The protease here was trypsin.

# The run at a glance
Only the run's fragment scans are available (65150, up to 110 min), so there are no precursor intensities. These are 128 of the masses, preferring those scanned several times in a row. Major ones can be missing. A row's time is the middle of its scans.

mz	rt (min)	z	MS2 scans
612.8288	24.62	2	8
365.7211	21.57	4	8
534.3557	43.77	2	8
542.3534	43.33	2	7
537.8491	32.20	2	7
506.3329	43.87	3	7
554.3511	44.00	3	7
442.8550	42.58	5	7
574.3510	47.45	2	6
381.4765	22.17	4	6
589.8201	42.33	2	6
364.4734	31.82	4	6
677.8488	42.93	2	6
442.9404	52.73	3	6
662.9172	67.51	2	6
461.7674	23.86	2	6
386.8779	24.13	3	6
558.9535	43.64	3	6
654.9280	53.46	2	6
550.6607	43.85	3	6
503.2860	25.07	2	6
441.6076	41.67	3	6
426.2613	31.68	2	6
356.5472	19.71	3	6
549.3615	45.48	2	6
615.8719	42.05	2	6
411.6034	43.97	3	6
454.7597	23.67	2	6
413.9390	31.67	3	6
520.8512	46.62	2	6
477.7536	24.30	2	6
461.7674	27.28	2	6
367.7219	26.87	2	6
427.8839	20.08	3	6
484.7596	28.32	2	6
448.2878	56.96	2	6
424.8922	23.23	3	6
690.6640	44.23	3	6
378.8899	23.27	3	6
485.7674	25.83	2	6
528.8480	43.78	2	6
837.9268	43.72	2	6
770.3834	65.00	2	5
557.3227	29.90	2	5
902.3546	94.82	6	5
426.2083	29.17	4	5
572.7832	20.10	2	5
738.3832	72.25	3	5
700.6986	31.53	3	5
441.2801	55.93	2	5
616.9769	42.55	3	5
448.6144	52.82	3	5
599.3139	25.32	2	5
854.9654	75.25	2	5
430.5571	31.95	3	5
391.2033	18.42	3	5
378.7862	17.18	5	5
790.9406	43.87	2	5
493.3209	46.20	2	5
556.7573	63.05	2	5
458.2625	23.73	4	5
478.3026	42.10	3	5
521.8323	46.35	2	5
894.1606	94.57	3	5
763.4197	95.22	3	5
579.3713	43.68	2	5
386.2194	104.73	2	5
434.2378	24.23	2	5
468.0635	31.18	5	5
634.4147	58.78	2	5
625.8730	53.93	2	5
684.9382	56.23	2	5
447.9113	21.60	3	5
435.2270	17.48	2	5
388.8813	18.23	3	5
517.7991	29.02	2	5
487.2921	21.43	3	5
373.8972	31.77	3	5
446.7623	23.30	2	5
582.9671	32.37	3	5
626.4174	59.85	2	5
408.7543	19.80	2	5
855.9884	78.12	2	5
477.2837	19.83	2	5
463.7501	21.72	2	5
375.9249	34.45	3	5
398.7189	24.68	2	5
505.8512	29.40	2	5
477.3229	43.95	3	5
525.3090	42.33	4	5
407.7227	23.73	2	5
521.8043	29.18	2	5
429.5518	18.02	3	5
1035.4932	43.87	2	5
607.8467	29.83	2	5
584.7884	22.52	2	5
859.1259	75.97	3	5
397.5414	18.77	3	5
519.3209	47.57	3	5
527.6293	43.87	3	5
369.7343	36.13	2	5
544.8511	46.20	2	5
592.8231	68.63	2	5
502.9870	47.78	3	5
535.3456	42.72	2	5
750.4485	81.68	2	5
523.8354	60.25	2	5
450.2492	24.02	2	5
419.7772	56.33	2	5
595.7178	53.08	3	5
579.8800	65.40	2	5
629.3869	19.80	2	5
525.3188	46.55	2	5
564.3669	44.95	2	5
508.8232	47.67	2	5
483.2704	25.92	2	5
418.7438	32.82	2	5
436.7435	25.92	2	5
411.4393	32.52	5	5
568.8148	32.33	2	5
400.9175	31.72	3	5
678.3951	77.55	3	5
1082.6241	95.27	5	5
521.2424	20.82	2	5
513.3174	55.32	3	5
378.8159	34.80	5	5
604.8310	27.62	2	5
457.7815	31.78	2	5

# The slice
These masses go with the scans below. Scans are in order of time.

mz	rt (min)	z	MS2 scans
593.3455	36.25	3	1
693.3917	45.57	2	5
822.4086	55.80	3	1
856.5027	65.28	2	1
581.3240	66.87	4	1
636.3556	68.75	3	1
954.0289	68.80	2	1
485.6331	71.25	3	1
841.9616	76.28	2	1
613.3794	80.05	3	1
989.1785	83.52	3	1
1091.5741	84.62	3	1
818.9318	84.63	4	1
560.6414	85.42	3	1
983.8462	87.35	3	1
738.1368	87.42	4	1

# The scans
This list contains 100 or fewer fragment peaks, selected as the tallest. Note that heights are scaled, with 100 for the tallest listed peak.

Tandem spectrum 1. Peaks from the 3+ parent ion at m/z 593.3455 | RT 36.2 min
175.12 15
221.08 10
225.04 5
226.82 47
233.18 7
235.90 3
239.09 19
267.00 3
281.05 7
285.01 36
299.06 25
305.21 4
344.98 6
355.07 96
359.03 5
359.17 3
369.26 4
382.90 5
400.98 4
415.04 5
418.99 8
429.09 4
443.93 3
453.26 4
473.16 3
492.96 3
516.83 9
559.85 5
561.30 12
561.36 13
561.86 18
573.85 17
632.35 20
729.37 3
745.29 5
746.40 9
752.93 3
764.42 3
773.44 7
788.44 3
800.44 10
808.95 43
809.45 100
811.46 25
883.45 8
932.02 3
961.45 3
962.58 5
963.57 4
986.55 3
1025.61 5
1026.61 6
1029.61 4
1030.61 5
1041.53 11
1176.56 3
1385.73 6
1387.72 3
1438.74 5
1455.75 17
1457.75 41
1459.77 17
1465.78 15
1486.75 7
Interpretation: (+304.21)-K(+304.21)GTHNPNFVR (0.90)
Fragment matches:
m/z 175.12: y1
m/z 305.21: cleaved tag
m/z 369.26: b1^2
m/z 516.83: b4^2
m/z 573.85: b5^2
m/z 632.35: y5
m/z 729.37: y6-17
m/z 746.40: y6
m/z 752.93: b8^2
m/z 883.45: y7
m/z 1041.53: y9

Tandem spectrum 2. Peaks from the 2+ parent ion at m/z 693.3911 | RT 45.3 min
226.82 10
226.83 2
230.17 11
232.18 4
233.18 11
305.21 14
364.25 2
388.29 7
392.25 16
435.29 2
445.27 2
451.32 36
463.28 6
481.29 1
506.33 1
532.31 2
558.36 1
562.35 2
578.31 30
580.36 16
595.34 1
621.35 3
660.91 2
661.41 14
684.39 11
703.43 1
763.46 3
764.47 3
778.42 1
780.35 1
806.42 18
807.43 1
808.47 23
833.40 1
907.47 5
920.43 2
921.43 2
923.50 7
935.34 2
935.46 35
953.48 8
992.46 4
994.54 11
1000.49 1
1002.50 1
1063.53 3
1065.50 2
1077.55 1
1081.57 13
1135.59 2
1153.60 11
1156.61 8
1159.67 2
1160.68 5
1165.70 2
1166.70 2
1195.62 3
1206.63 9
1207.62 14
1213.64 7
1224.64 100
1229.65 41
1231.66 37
Interpretation: (+304.21)-SADDLEK(+304.21) (0.95)
Fragment matches:
m/z 305.21: cleaved tag
m/z 364.25: a1
m/z 392.25: b1
m/z 435.29: a2
m/z 445.27: b2-18
m/z 451.32: y1
m/z 463.28: b2
m/z 562.35: y2-18
m/z 578.31: b3
m/z 580.36: y2
m/z 684.39: precursor-18^2
m/z 778.42: a5
m/z 806.42: b5
m/z 808.47: y4
m/z 907.47: a6
m/z 923.50: y5
m/z 935.46: b6
m/z 994.54: y6

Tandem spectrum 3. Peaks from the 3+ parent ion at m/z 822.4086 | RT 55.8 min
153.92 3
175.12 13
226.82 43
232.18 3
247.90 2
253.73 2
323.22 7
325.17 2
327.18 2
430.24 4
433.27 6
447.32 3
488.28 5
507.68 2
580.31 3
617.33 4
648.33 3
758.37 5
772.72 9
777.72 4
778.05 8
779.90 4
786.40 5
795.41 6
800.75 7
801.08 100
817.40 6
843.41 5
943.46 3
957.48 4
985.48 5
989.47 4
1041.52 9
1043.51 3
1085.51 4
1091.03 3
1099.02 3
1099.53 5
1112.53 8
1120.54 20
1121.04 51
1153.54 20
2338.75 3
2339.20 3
Interpretation: not identified

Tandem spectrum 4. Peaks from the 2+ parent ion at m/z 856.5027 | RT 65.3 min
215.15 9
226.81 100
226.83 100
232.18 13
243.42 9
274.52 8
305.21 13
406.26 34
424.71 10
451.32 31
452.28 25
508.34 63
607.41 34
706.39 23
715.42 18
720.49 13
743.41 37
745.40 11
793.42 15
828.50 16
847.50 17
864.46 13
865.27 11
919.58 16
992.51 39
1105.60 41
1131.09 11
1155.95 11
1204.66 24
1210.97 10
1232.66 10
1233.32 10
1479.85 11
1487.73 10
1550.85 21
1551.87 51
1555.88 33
Interpretation: (+304.21)-TWNSAQLVGK(+304.21) (0.99)
Fragment matches:
m/z 305.21: cleaved tag
m/z 406.26: b1
m/z 451.32: y1
m/z 508.34: y2
m/z 607.41: y3
m/z 706.39: b3
m/z 720.49: y4
m/z 793.42: b4
m/z 847.50: precursor-18^2
m/z 864.46: b5
m/z 992.51: b6
m/z 1105.60: b7
m/z 1204.66: b8

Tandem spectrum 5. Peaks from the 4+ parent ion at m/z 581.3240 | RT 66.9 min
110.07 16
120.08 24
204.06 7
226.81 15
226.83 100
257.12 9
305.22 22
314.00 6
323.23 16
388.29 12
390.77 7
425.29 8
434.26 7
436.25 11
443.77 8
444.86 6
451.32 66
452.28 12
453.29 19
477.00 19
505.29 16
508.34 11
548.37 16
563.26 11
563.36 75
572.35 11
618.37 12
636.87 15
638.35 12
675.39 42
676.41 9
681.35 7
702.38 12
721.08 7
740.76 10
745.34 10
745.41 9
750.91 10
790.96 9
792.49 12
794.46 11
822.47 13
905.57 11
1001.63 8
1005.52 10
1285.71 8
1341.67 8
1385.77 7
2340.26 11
Interpretation: (+304.21)-EALGFPMC(+57.02)NK(+304.21)DK(+304.21) (0.99)
Fragment matches:
m/z 120.08: imm F
m/z 305.22: cleaved tag
m/z 434.26: b1
m/z 451.32: y1
m/z 505.29: b2
m/z 618.37: b3
m/z 636.87: y5^2
m/z 675.39: b4
m/z 702.38: y6^2
m/z 750.91: y7^2
m/z 822.47: b5
m/z 1385.77: y6-18

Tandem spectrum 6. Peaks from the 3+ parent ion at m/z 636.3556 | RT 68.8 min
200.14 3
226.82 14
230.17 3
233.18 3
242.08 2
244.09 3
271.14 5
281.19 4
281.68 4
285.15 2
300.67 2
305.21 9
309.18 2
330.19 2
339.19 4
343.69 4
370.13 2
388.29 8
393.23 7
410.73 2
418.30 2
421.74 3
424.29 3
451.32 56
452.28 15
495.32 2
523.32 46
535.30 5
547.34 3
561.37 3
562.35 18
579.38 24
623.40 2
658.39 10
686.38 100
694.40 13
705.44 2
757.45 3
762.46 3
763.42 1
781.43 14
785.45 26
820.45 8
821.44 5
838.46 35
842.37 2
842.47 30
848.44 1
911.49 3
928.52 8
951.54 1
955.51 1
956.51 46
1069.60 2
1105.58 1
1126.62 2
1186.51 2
Interpretation: (+304.21)-FAYVGNIGSDQK(+304.21) (0.99)
Fragment matches:
m/z 244.09: internal DQ
m/z 271.14: internal VGN
m/z 281.68: y2-17^2
m/z 285.15: internal GNI
m/z 305.21: cleaved tag
m/z 339.19: y3-17^2
m/z 410.73: y5-18^2
m/z 424.29: a1
m/z 451.32: y1
m/z 452.28: b1
m/z 495.32: a2
m/z 523.32: b2
m/z 561.37: y2-18
m/z 562.35: y2-17
m/z 579.38: y2
m/z 658.39: a3
m/z 686.38: b3
m/z 694.40: y3
m/z 757.45: a4
m/z 781.43: y4
m/z 785.45: b4
m/z 820.45: y5-18
m/z 821.44: y5-17
m/z 838.46: y5
m/z 842.47: b5
m/z 928.52: a6
m/z 951.54: y6
m/z 956.51: b6
m/z 1069.60: b7
m/z 1105.58: y8-17
m/z 1126.62: b8

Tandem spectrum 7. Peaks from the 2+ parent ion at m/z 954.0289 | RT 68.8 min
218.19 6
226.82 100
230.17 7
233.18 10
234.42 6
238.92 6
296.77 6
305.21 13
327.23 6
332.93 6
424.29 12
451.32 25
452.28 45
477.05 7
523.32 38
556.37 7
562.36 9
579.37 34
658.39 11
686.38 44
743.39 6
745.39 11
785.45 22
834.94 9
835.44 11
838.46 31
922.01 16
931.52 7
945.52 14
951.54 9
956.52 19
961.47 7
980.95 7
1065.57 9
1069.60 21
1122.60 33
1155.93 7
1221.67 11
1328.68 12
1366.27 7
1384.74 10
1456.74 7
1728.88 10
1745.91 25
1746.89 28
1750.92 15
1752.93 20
Same neutral mass as scan 6, at another charge and at about the same time. The peaks in common include scan 6's b3, b4, b6, b7, y1, y2, y5 and y6.
Interpretation: (+304.21)-FAYVGNIGSDQK(+304.21) (0.99)
Fragment matches:
m/z 305.21: cleaved tag
m/z 424.29: a1
m/z 451.32: y1
m/z 452.28: b1
m/z 523.32: b2
m/z 562.36: y2-17
m/z 579.37: y2
m/z 658.39: a3
m/z 686.38: b3
m/z 785.45: b4
m/z 838.46: y5
m/z 945.52: precursor-17^2
m/z 951.54: y6
m/z 956.52: b6
m/z 1065.57: y7
m/z 1069.60: b7
m/z 1122.60: y8
m/z 1221.67: y9
m/z 1328.68: b10
m/z 1384.74: y10
m/z 1456.74: b11

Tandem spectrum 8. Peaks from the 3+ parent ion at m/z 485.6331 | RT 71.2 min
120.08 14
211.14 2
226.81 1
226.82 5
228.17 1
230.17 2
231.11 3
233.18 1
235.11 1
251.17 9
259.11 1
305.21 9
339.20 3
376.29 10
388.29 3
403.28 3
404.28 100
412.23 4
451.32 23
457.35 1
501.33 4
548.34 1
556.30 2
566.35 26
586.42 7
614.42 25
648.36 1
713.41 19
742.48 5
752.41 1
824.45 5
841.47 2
Interpretation: (+304.21)-VPLQFDK(+304.21) (0.99)
Fragment matches:
m/z 120.08: imm F
m/z 211.14: internal PL
m/z 305.21: cleaved tag
m/z 339.20: internal PLQ
m/z 376.29: a1
m/z 404.28: b1
m/z 412.23: y4-18^2
m/z 451.32: y1
m/z 501.33: b2
m/z 548.34: y2-18
m/z 566.35: y2
m/z 586.42: a3
m/z 614.42: b3
m/z 713.41: y3
m/z 742.48: b4
m/z 824.45: y4-17
m/z 841.47: y4

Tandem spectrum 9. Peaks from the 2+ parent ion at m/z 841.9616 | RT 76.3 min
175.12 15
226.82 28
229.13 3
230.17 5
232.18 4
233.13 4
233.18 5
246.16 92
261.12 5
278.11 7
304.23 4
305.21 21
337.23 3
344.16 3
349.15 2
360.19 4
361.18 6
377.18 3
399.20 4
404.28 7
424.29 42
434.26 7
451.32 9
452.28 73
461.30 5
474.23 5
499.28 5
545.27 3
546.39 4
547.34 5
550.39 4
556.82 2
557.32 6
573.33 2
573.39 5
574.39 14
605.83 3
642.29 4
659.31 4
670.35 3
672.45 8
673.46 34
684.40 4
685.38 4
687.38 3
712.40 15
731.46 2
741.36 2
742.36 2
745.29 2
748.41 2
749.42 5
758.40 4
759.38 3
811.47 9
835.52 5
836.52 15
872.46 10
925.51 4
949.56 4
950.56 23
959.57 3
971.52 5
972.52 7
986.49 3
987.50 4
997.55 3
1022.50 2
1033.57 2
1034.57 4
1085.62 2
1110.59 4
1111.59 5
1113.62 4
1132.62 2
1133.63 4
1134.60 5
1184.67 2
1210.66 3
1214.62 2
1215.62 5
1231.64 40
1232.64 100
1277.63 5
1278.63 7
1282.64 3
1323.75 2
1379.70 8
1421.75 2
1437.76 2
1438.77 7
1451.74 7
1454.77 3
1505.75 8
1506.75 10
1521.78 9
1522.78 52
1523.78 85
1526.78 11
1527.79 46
Interpretation: (+304.21)-FPYVNANVIDAR (0.99)
Fragment matches:
m/z 175.12: y1
m/z 229.13: y2-17
m/z 246.16: y2
m/z 305.21: cleaved tag
m/z 344.16: y3-17
m/z 360.19: internal PYV
m/z 361.18: y3
m/z 377.18: internal YVN
m/z 399.20: internal VNAN
m/z 424.29: a1
m/z 452.28: b1
m/z 474.23: internal PYVN
m/z 545.27: internal PYVNA
m/z 573.33: y5
m/z 659.31: internal PYVNAN
m/z 670.35: y6-17
m/z 684.40: a3
m/z 687.38: y6
m/z 712.40: b3
m/z 811.47: b4
m/z 872.46: y8
m/z 925.51: b5
m/z 971.52: y9
m/z 1110.59: b7
m/z 1134.60: y10
m/z 1214.62: y11-17
m/z 1231.64: y11
m/z 1437.76: b10

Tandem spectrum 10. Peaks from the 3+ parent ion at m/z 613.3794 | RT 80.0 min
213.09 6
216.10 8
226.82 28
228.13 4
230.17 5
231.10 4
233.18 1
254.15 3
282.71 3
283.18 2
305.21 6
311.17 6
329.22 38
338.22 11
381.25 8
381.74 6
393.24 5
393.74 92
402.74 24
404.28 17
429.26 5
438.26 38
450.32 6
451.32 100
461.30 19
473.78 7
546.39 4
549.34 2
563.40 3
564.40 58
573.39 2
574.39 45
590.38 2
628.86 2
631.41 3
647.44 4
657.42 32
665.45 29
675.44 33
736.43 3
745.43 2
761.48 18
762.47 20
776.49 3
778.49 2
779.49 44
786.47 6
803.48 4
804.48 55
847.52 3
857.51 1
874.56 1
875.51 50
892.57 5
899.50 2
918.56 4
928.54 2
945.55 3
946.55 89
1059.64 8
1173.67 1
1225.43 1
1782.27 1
Interpretation: (+304.21)-VGLTEAAINTLK(+304.21) (0.99)
Fragment matches:
m/z 213.09: internal TE-18
m/z 216.10: internal NT
m/z 228.13: internal IN
m/z 231.10: internal TE
m/z 282.71: y2^2
m/z 305.21: cleaved tag
m/z 381.25: y4-18^2
m/z 381.74: y4-17^2
m/z 404.28: b1
m/z 451.32: y1
m/z 461.30: b2
m/z 546.39: a3
m/z 564.40: y2
m/z 574.39: b3
m/z 647.44: y3-18
m/z 657.42: b4-18
m/z 665.45: y3
m/z 675.44: b4
m/z 761.48: y4-18
m/z 762.47: y4-17
m/z 776.49: a5
m/z 779.49: y4
m/z 786.47: b5-18
m/z 804.48: b5
m/z 847.52: a6
m/z 857.51: b6-18
m/z 874.56: y5-18
m/z 875.51: b6
m/z 892.57: y5
m/z 918.56: a7
m/z 928.54: b7-18
m/z 946.55: b7
m/z 1059.64: b8
m/z 1173.67: b9

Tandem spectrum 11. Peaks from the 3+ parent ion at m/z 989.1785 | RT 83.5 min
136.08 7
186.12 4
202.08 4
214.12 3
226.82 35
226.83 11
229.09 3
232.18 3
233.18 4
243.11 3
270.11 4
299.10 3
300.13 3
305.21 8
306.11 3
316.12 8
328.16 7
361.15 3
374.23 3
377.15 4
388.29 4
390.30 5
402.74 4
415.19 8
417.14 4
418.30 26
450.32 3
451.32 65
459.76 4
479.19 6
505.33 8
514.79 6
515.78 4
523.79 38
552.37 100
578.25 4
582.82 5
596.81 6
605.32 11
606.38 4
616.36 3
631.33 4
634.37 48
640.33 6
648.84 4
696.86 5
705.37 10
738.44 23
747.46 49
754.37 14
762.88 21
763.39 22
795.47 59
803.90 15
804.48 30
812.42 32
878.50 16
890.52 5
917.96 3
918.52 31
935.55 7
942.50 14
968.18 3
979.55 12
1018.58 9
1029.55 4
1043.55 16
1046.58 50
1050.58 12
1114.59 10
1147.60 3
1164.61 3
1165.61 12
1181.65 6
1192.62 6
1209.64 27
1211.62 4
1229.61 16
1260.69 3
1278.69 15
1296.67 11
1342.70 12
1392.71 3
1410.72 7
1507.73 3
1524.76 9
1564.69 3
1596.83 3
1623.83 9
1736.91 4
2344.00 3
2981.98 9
Interpretation: (+304.21)-LSELGNQYSNNVLDATM(+15.99)GWTK(+304.21) (0.99)
Fragment matches:
m/z 136.08: imm Y
m/z 186.12: internal NV-28
m/z 202.08: internal SN
m/z 214.12: internal NV
m/z 229.09: internal NN
m/z 243.11: internal NQ
m/z 300.13: internal GNQ
m/z 305.21: cleaved tag
m/z 306.11: internal TM(+15.99)G
m/z 316.12: internal SNN
m/z 328.16: internal NNV
m/z 377.15: internal ATM(+15.99)G
m/z 390.30: a1
m/z 415.19: internal SNNV
m/z 418.30: b1
m/z 451.32: y1
m/z 479.19: internal YSNN
m/z 505.33: b2
m/z 552.37: y2
m/z 606.38: a3
m/z 616.36: b3-18
m/z 634.37: b3
m/z 738.44: y3
m/z 747.46: b4
m/z 795.47: y4
m/z 804.48: b5
m/z 878.50: y5-64
m/z 890.52: a6
m/z 918.52: b6
m/z 942.50: y5
m/z 979.55: y6-64
m/z 1018.58: a7
m/z 1029.55: b7-17
m/z 1043.55: y6
m/z 1046.58: b7
m/z 1050.58: y7-64
m/z 1114.59: y7
m/z 1165.61: y8-64
m/z 1181.65: a8
m/z 1192.62: b8-17
m/z 1209.64: b8
m/z 1229.61: y8
m/z 1278.69: y9-64
m/z 1296.67: b9
m/z 1342.70: y9
m/z 1392.71: b10-18
m/z 1410.72: b10
m/z 1507.73: b11-17
m/z 1524.76: b11
m/z 1623.83: b12
m/z 1736.91: b13

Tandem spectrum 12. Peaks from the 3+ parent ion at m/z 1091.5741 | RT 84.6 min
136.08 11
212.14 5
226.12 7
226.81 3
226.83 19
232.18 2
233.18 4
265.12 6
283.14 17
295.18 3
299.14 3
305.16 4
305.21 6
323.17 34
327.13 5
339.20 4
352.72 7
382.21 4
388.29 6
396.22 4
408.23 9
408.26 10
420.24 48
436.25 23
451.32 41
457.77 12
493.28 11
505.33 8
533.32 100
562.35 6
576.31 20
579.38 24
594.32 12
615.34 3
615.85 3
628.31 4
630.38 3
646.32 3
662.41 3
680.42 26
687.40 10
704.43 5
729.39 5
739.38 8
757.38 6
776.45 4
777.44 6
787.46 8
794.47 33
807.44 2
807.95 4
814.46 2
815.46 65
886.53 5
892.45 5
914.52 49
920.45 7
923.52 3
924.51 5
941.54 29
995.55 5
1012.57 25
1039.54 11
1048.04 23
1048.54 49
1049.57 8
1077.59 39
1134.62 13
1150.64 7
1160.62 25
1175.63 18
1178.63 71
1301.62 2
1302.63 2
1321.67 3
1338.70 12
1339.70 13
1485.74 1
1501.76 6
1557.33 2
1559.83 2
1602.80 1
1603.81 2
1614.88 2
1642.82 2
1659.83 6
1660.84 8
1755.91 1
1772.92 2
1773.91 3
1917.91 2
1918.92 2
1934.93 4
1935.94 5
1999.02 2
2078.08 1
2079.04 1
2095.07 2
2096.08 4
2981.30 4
Interpretation: (+304.21)-DIPGQVYTPPQLGTYYYAFNTQK(+304.21) (0.99)
Fragment matches:
m/z 136.08: imm Y
m/z 226.12: internal PQ
m/z 265.12: internal YT
m/z 283.14: internal PGQ
m/z 299.14: internal YY-28
m/z 305.21: cleaved tag
m/z 323.17: internal PPQ
m/z 327.13: internal YY
m/z 339.20: internal PQL
m/z 382.21: internal PGQV
m/z 396.22: internal IPGQ
m/z 420.24: b1
m/z 436.25: internal PPQL
m/z 451.32: y1
m/z 493.28: internal PPQLG
m/z 505.33: a2
m/z 533.32: b2
m/z 562.35: y2-17
m/z 579.38: y2
m/z 594.32: internal PPQLGT
m/z 630.38: b3
m/z 646.32: internal PGQVYT
m/z 662.41: y3-18
m/z 680.42: y3
m/z 687.40: b4
m/z 776.45: y4-18
m/z 777.44: y4-17
m/z 787.46: a5
m/z 794.47: y4
m/z 815.46: b5
m/z 886.53: a6
m/z 914.52: b6
m/z 923.52: y5-18
m/z 924.51: y5-17
m/z 941.54: y5
m/z 995.55: y6-17
m/z 1012.57: y6
m/z 1039.54: y15-17^2
m/z 1048.04: y15^2
m/z 1048.54: y15^2 iso1
m/z 1077.59: b7
m/z 1150.64: a8
m/z 1160.62: b8-18
m/z 1175.63: y7
m/z 1178.63: b8
m/z 1321.67: y8-17
m/z 1338.70: y8
m/z 1339.70: y8 iso1
m/z 1501.76: y9
m/z 1602.80: y10
m/z 1603.81: y10 iso1
m/z 1642.82: y11-17
m/z 1659.83: y11
m/z 1660.84: y11 iso1
m/z 1772.92: y12
m/z 1773.91: y12 iso1
m/z 2095.07: y15
m/z 2096.08: y15 iso1

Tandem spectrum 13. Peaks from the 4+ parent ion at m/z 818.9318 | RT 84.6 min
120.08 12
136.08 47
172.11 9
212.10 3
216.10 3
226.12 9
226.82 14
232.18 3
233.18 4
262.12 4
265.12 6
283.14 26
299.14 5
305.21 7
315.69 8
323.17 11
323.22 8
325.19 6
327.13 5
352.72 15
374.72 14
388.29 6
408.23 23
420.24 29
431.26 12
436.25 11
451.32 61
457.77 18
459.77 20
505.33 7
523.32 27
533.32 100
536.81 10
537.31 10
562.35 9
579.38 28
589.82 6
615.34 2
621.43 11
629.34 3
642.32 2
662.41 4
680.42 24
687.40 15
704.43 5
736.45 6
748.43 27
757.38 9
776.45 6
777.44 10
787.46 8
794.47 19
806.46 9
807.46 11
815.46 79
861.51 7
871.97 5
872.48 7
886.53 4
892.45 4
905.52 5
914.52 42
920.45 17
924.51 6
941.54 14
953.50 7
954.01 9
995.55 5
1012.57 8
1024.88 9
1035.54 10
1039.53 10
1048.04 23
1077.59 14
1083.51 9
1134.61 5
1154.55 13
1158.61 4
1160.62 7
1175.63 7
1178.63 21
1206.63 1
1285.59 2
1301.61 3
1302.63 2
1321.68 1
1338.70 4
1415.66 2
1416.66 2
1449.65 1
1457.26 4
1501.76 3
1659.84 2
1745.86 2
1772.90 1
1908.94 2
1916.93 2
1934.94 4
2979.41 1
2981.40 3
Same neutral mass as scan 12, at another charge and at about the same time. Recurring here: scan 12's y5, y6, y7, y8, y9, y11, y12 and y15^2.
Interpretation: (+304.21)-DIPGQVYTPPQLGTYYYAFNTQK(+304.21) (0.99)
Fragment matches:
m/z 120.08: imm F
m/z 136.08: imm Y
m/z 216.10: internal NT
m/z 226.12: internal PQ
m/z 262.12: internal FN
m/z 265.12: internal YT
m/z 283.14: internal PGQ
m/z 299.14: internal YY-28
m/z 305.21: cleaved tag
m/z 323.17: internal PPQ
m/z 327.13: internal YY
m/z 420.24: b1
m/z 436.25: internal PPQL
m/z 451.32: y1
m/z 505.33: a2
m/z 533.32: b2
m/z 562.35: y2-17
m/z 579.38: y2
m/z 662.41: y3-18
m/z 680.42: y3
m/z 687.40: b4
m/z 776.45: y4-18
m/z 777.44: y4-17
m/z 787.46: a5
m/z 794.47: y4
m/z 815.46: b5
m/z 886.53: a6
m/z 914.52: b6
m/z 924.51: y5-17
m/z 941.54: y5
m/z 995.55: y6-17
m/z 1012.57: y6
m/z 1039.53: y15-17^2
m/z 1048.04: y15^2
m/z 1077.59: b7
m/z 1158.61: y7-17
m/z 1160.62: b8-18
m/z 1175.63: y7
m/z 1178.63: b8
m/z 1321.68: y8-17
m/z 1338.70: y8
m/z 1501.76: y9
m/z 1659.84: y11
m/z 1772.90: y12

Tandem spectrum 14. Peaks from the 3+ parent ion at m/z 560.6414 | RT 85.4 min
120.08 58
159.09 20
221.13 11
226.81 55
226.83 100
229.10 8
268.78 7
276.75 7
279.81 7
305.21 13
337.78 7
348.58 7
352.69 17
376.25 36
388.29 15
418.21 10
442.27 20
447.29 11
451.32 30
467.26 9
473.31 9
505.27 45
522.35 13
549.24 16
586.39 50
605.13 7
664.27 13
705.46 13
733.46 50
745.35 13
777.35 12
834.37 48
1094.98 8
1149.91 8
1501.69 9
Interpretation: (+304.21)-APLFIGIDMEGGR (0.99)
Fragment matches:
m/z 120.08: imm F
m/z 305.21: cleaved tag
m/z 376.25: b1
m/z 418.21: y4
m/z 473.31: b2
m/z 549.24: y5
m/z 586.39: b3
m/z 664.27: y6
m/z 705.46: a4
m/z 733.46: b4
m/z 777.35: y7
m/z 834.37: y8

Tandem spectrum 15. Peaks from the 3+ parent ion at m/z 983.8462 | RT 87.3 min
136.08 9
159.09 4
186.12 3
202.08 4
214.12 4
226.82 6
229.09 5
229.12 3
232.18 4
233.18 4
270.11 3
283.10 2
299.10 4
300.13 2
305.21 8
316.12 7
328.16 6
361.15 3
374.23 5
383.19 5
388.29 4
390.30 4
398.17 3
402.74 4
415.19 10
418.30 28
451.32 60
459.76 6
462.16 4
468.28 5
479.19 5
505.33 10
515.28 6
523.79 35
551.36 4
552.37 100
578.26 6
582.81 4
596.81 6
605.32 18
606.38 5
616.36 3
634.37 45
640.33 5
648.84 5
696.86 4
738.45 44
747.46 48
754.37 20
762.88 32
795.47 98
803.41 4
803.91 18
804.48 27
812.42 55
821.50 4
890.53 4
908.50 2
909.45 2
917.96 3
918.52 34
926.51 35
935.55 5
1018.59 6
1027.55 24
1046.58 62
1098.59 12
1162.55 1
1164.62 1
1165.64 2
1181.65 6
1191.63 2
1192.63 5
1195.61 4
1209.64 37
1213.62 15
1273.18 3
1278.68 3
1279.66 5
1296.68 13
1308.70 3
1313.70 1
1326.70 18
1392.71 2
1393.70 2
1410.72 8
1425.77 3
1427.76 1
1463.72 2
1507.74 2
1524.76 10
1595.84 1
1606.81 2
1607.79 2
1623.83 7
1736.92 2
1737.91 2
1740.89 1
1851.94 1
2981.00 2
Relative to scan 11, this peptide measures about 16.00 Da lighter. The peaks in common include that scan's b10, b11, b12, b13, y1, y2, y3 and y4. Moved by the same mass: scan 11's y5 to 926.51, y6 to 1027.55, y7 to 1098.59, y8 to 1213.62, y9 to 1326.70.
Interpretation: (+304.21)-LSELGNQYSNNVLDATMGWTK(+304.21) (0.99)
Fragment matches:
m/z 136.08: imm Y
m/z 159.09: imm W
m/z 186.12: internal NV-28
m/z 202.08: internal SN
m/z 214.12: internal NV
m/z 229.09: internal NN
m/z 229.12: internal LD
m/z 300.13: internal GNQ
m/z 305.21: cleaved tag
m/z 316.12: internal SNN
m/z 328.16: internal NNV
m/z 361.15: internal ATMG
m/z 390.30: a1
m/z 415.19: internal SNNV
m/z 418.30: b1
m/z 451.32: y1
m/z 479.19: internal YSNN
m/z 505.33: b2
m/z 552.37: y2
m/z 606.38: a3
m/z 616.36: b3-18
m/z 634.37: b3
m/z 738.45: y3
m/z 747.46: b4
m/z 795.47: y4
m/z 804.48: b5
m/z 890.53: a6
m/z 908.50: y5-18
m/z 918.52: b6
m/z 926.51: y5
m/z 1018.59: a7
m/z 1027.55: y6
m/z 1046.58: b7
m/z 1098.59: y7
m/z 1181.65: a8
m/z 1191.63: b8-18
m/z 1192.63: b8-17
m/z 1195.61: y8-18
m/z 1209.64: b8
m/z 1213.62: y8
m/z 1279.66: b9-17
m/z 1296.68: b9
m/z 1308.70: y9-18
m/z 1326.70: y9
m/z 1392.71: b10-18
m/z 1393.70: b10-17
m/z 1410.72: b10
m/z 1425.77: y10
m/z 1507.74: b11-17
m/z 1524.76: b11
m/z 1595.84: a12
m/z 1606.81: b12-17
m/z 1623.83: b12
m/z 1736.92: b13
m/z 1737.91: b13 iso1
m/z 1740.89: y13
m/z 1851.94: b14

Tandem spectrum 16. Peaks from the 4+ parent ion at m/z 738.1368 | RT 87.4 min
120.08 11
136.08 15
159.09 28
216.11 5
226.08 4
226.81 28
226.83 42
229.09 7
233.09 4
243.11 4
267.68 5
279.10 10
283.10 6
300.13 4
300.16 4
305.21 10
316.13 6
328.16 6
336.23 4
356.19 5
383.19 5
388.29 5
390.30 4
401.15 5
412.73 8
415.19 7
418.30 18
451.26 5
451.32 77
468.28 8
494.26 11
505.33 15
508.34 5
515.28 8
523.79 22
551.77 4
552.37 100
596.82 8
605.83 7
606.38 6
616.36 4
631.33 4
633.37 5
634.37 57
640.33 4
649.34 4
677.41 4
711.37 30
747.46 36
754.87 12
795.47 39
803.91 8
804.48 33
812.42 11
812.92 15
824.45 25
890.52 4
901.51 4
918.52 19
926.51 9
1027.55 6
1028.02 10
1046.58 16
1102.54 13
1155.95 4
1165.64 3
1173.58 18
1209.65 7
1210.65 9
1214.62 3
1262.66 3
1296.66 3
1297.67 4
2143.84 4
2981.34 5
Same neutral mass as scan 15, at another charge and at about the same time. Shared peaks include that scan's b6, b7, b8, b9, y1, y2, y4 and y5.
Interpretation: (+304.21)-LSELGNQYSNNVLDATMGWTK(+304.21) (0.99)
Fragment matches:
m/z 136.08: imm Y
m/z 159.09: imm W
m/z 229.09: internal NN
m/z 233.09: internal TM
m/z 243.11: internal NQ
m/z 267.68: y2-18^2
m/z 300.13: internal GNQ
m/z 300.16: internal ELG
m/z 305.21: cleaved tag
m/z 316.13: internal SNN
m/z 328.16: internal NNV
m/z 390.30: a1
m/z 415.19: internal SNNV
m/z 418.30: b1
m/z 451.32: y1
m/z 505.33: b2
m/z 552.37: y2
m/z 606.38: a3
m/z 616.36: b3-18
m/z 634.37: b3
m/z 747.46: b4
m/z 795.47: y4
m/z 804.48: b5
m/z 890.52: a6
m/z 918.52: b6
m/z 926.51: y5
m/z 1046.58: b7
m/z 1209.65: b8
m/z 1210.65: b8 iso1
m/z 1296.66: b9
m/z 1297.67: b9 iso1

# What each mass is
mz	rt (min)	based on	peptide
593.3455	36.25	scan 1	(+304.21)-K(+304.21)GTHNPNFVR
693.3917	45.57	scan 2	(+304.21)-SADDLEK(+304.21)
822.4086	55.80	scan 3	unknown
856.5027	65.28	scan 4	(+304.21)-TWNSAQLVGK(+304.21)
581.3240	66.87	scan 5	(+304.21)-EALGFPMC(+57.02)NK(+304.21)DK(+304.21)
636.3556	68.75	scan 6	(+304.21)-FAYVGNIGSDQK(+304.21)
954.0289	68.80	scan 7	(+304.21)-FAYVGNIGSDQK(+304.21)
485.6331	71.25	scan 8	(+304.21)-VPLQFDK(+304.21)
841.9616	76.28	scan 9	(+304.21)-FPYVNANVIDAR
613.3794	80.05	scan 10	(+304.21)-VGLTEAAINTLK(+304.21)
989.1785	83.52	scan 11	(+304.21)-LSELGNQYSNNVLDATM(+15.99)GWTK(+304.21)
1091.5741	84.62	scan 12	(+304.21)-DIPGQVYTPPQLGTYYYAFNTQK(+304.21)
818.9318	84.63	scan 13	(+304.21)-DIPGQVYTPPQLGTYYYAFNTQK(+304.21)
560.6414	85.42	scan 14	(+304.21)-APLFIGIDMEGGR
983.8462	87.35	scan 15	(+304.21)-LSELGNQYSNNVLDATMGWTK(+304.21)
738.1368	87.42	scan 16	(+304.21)-LSELGNQYSNNVLDATMGWTK(+304.21)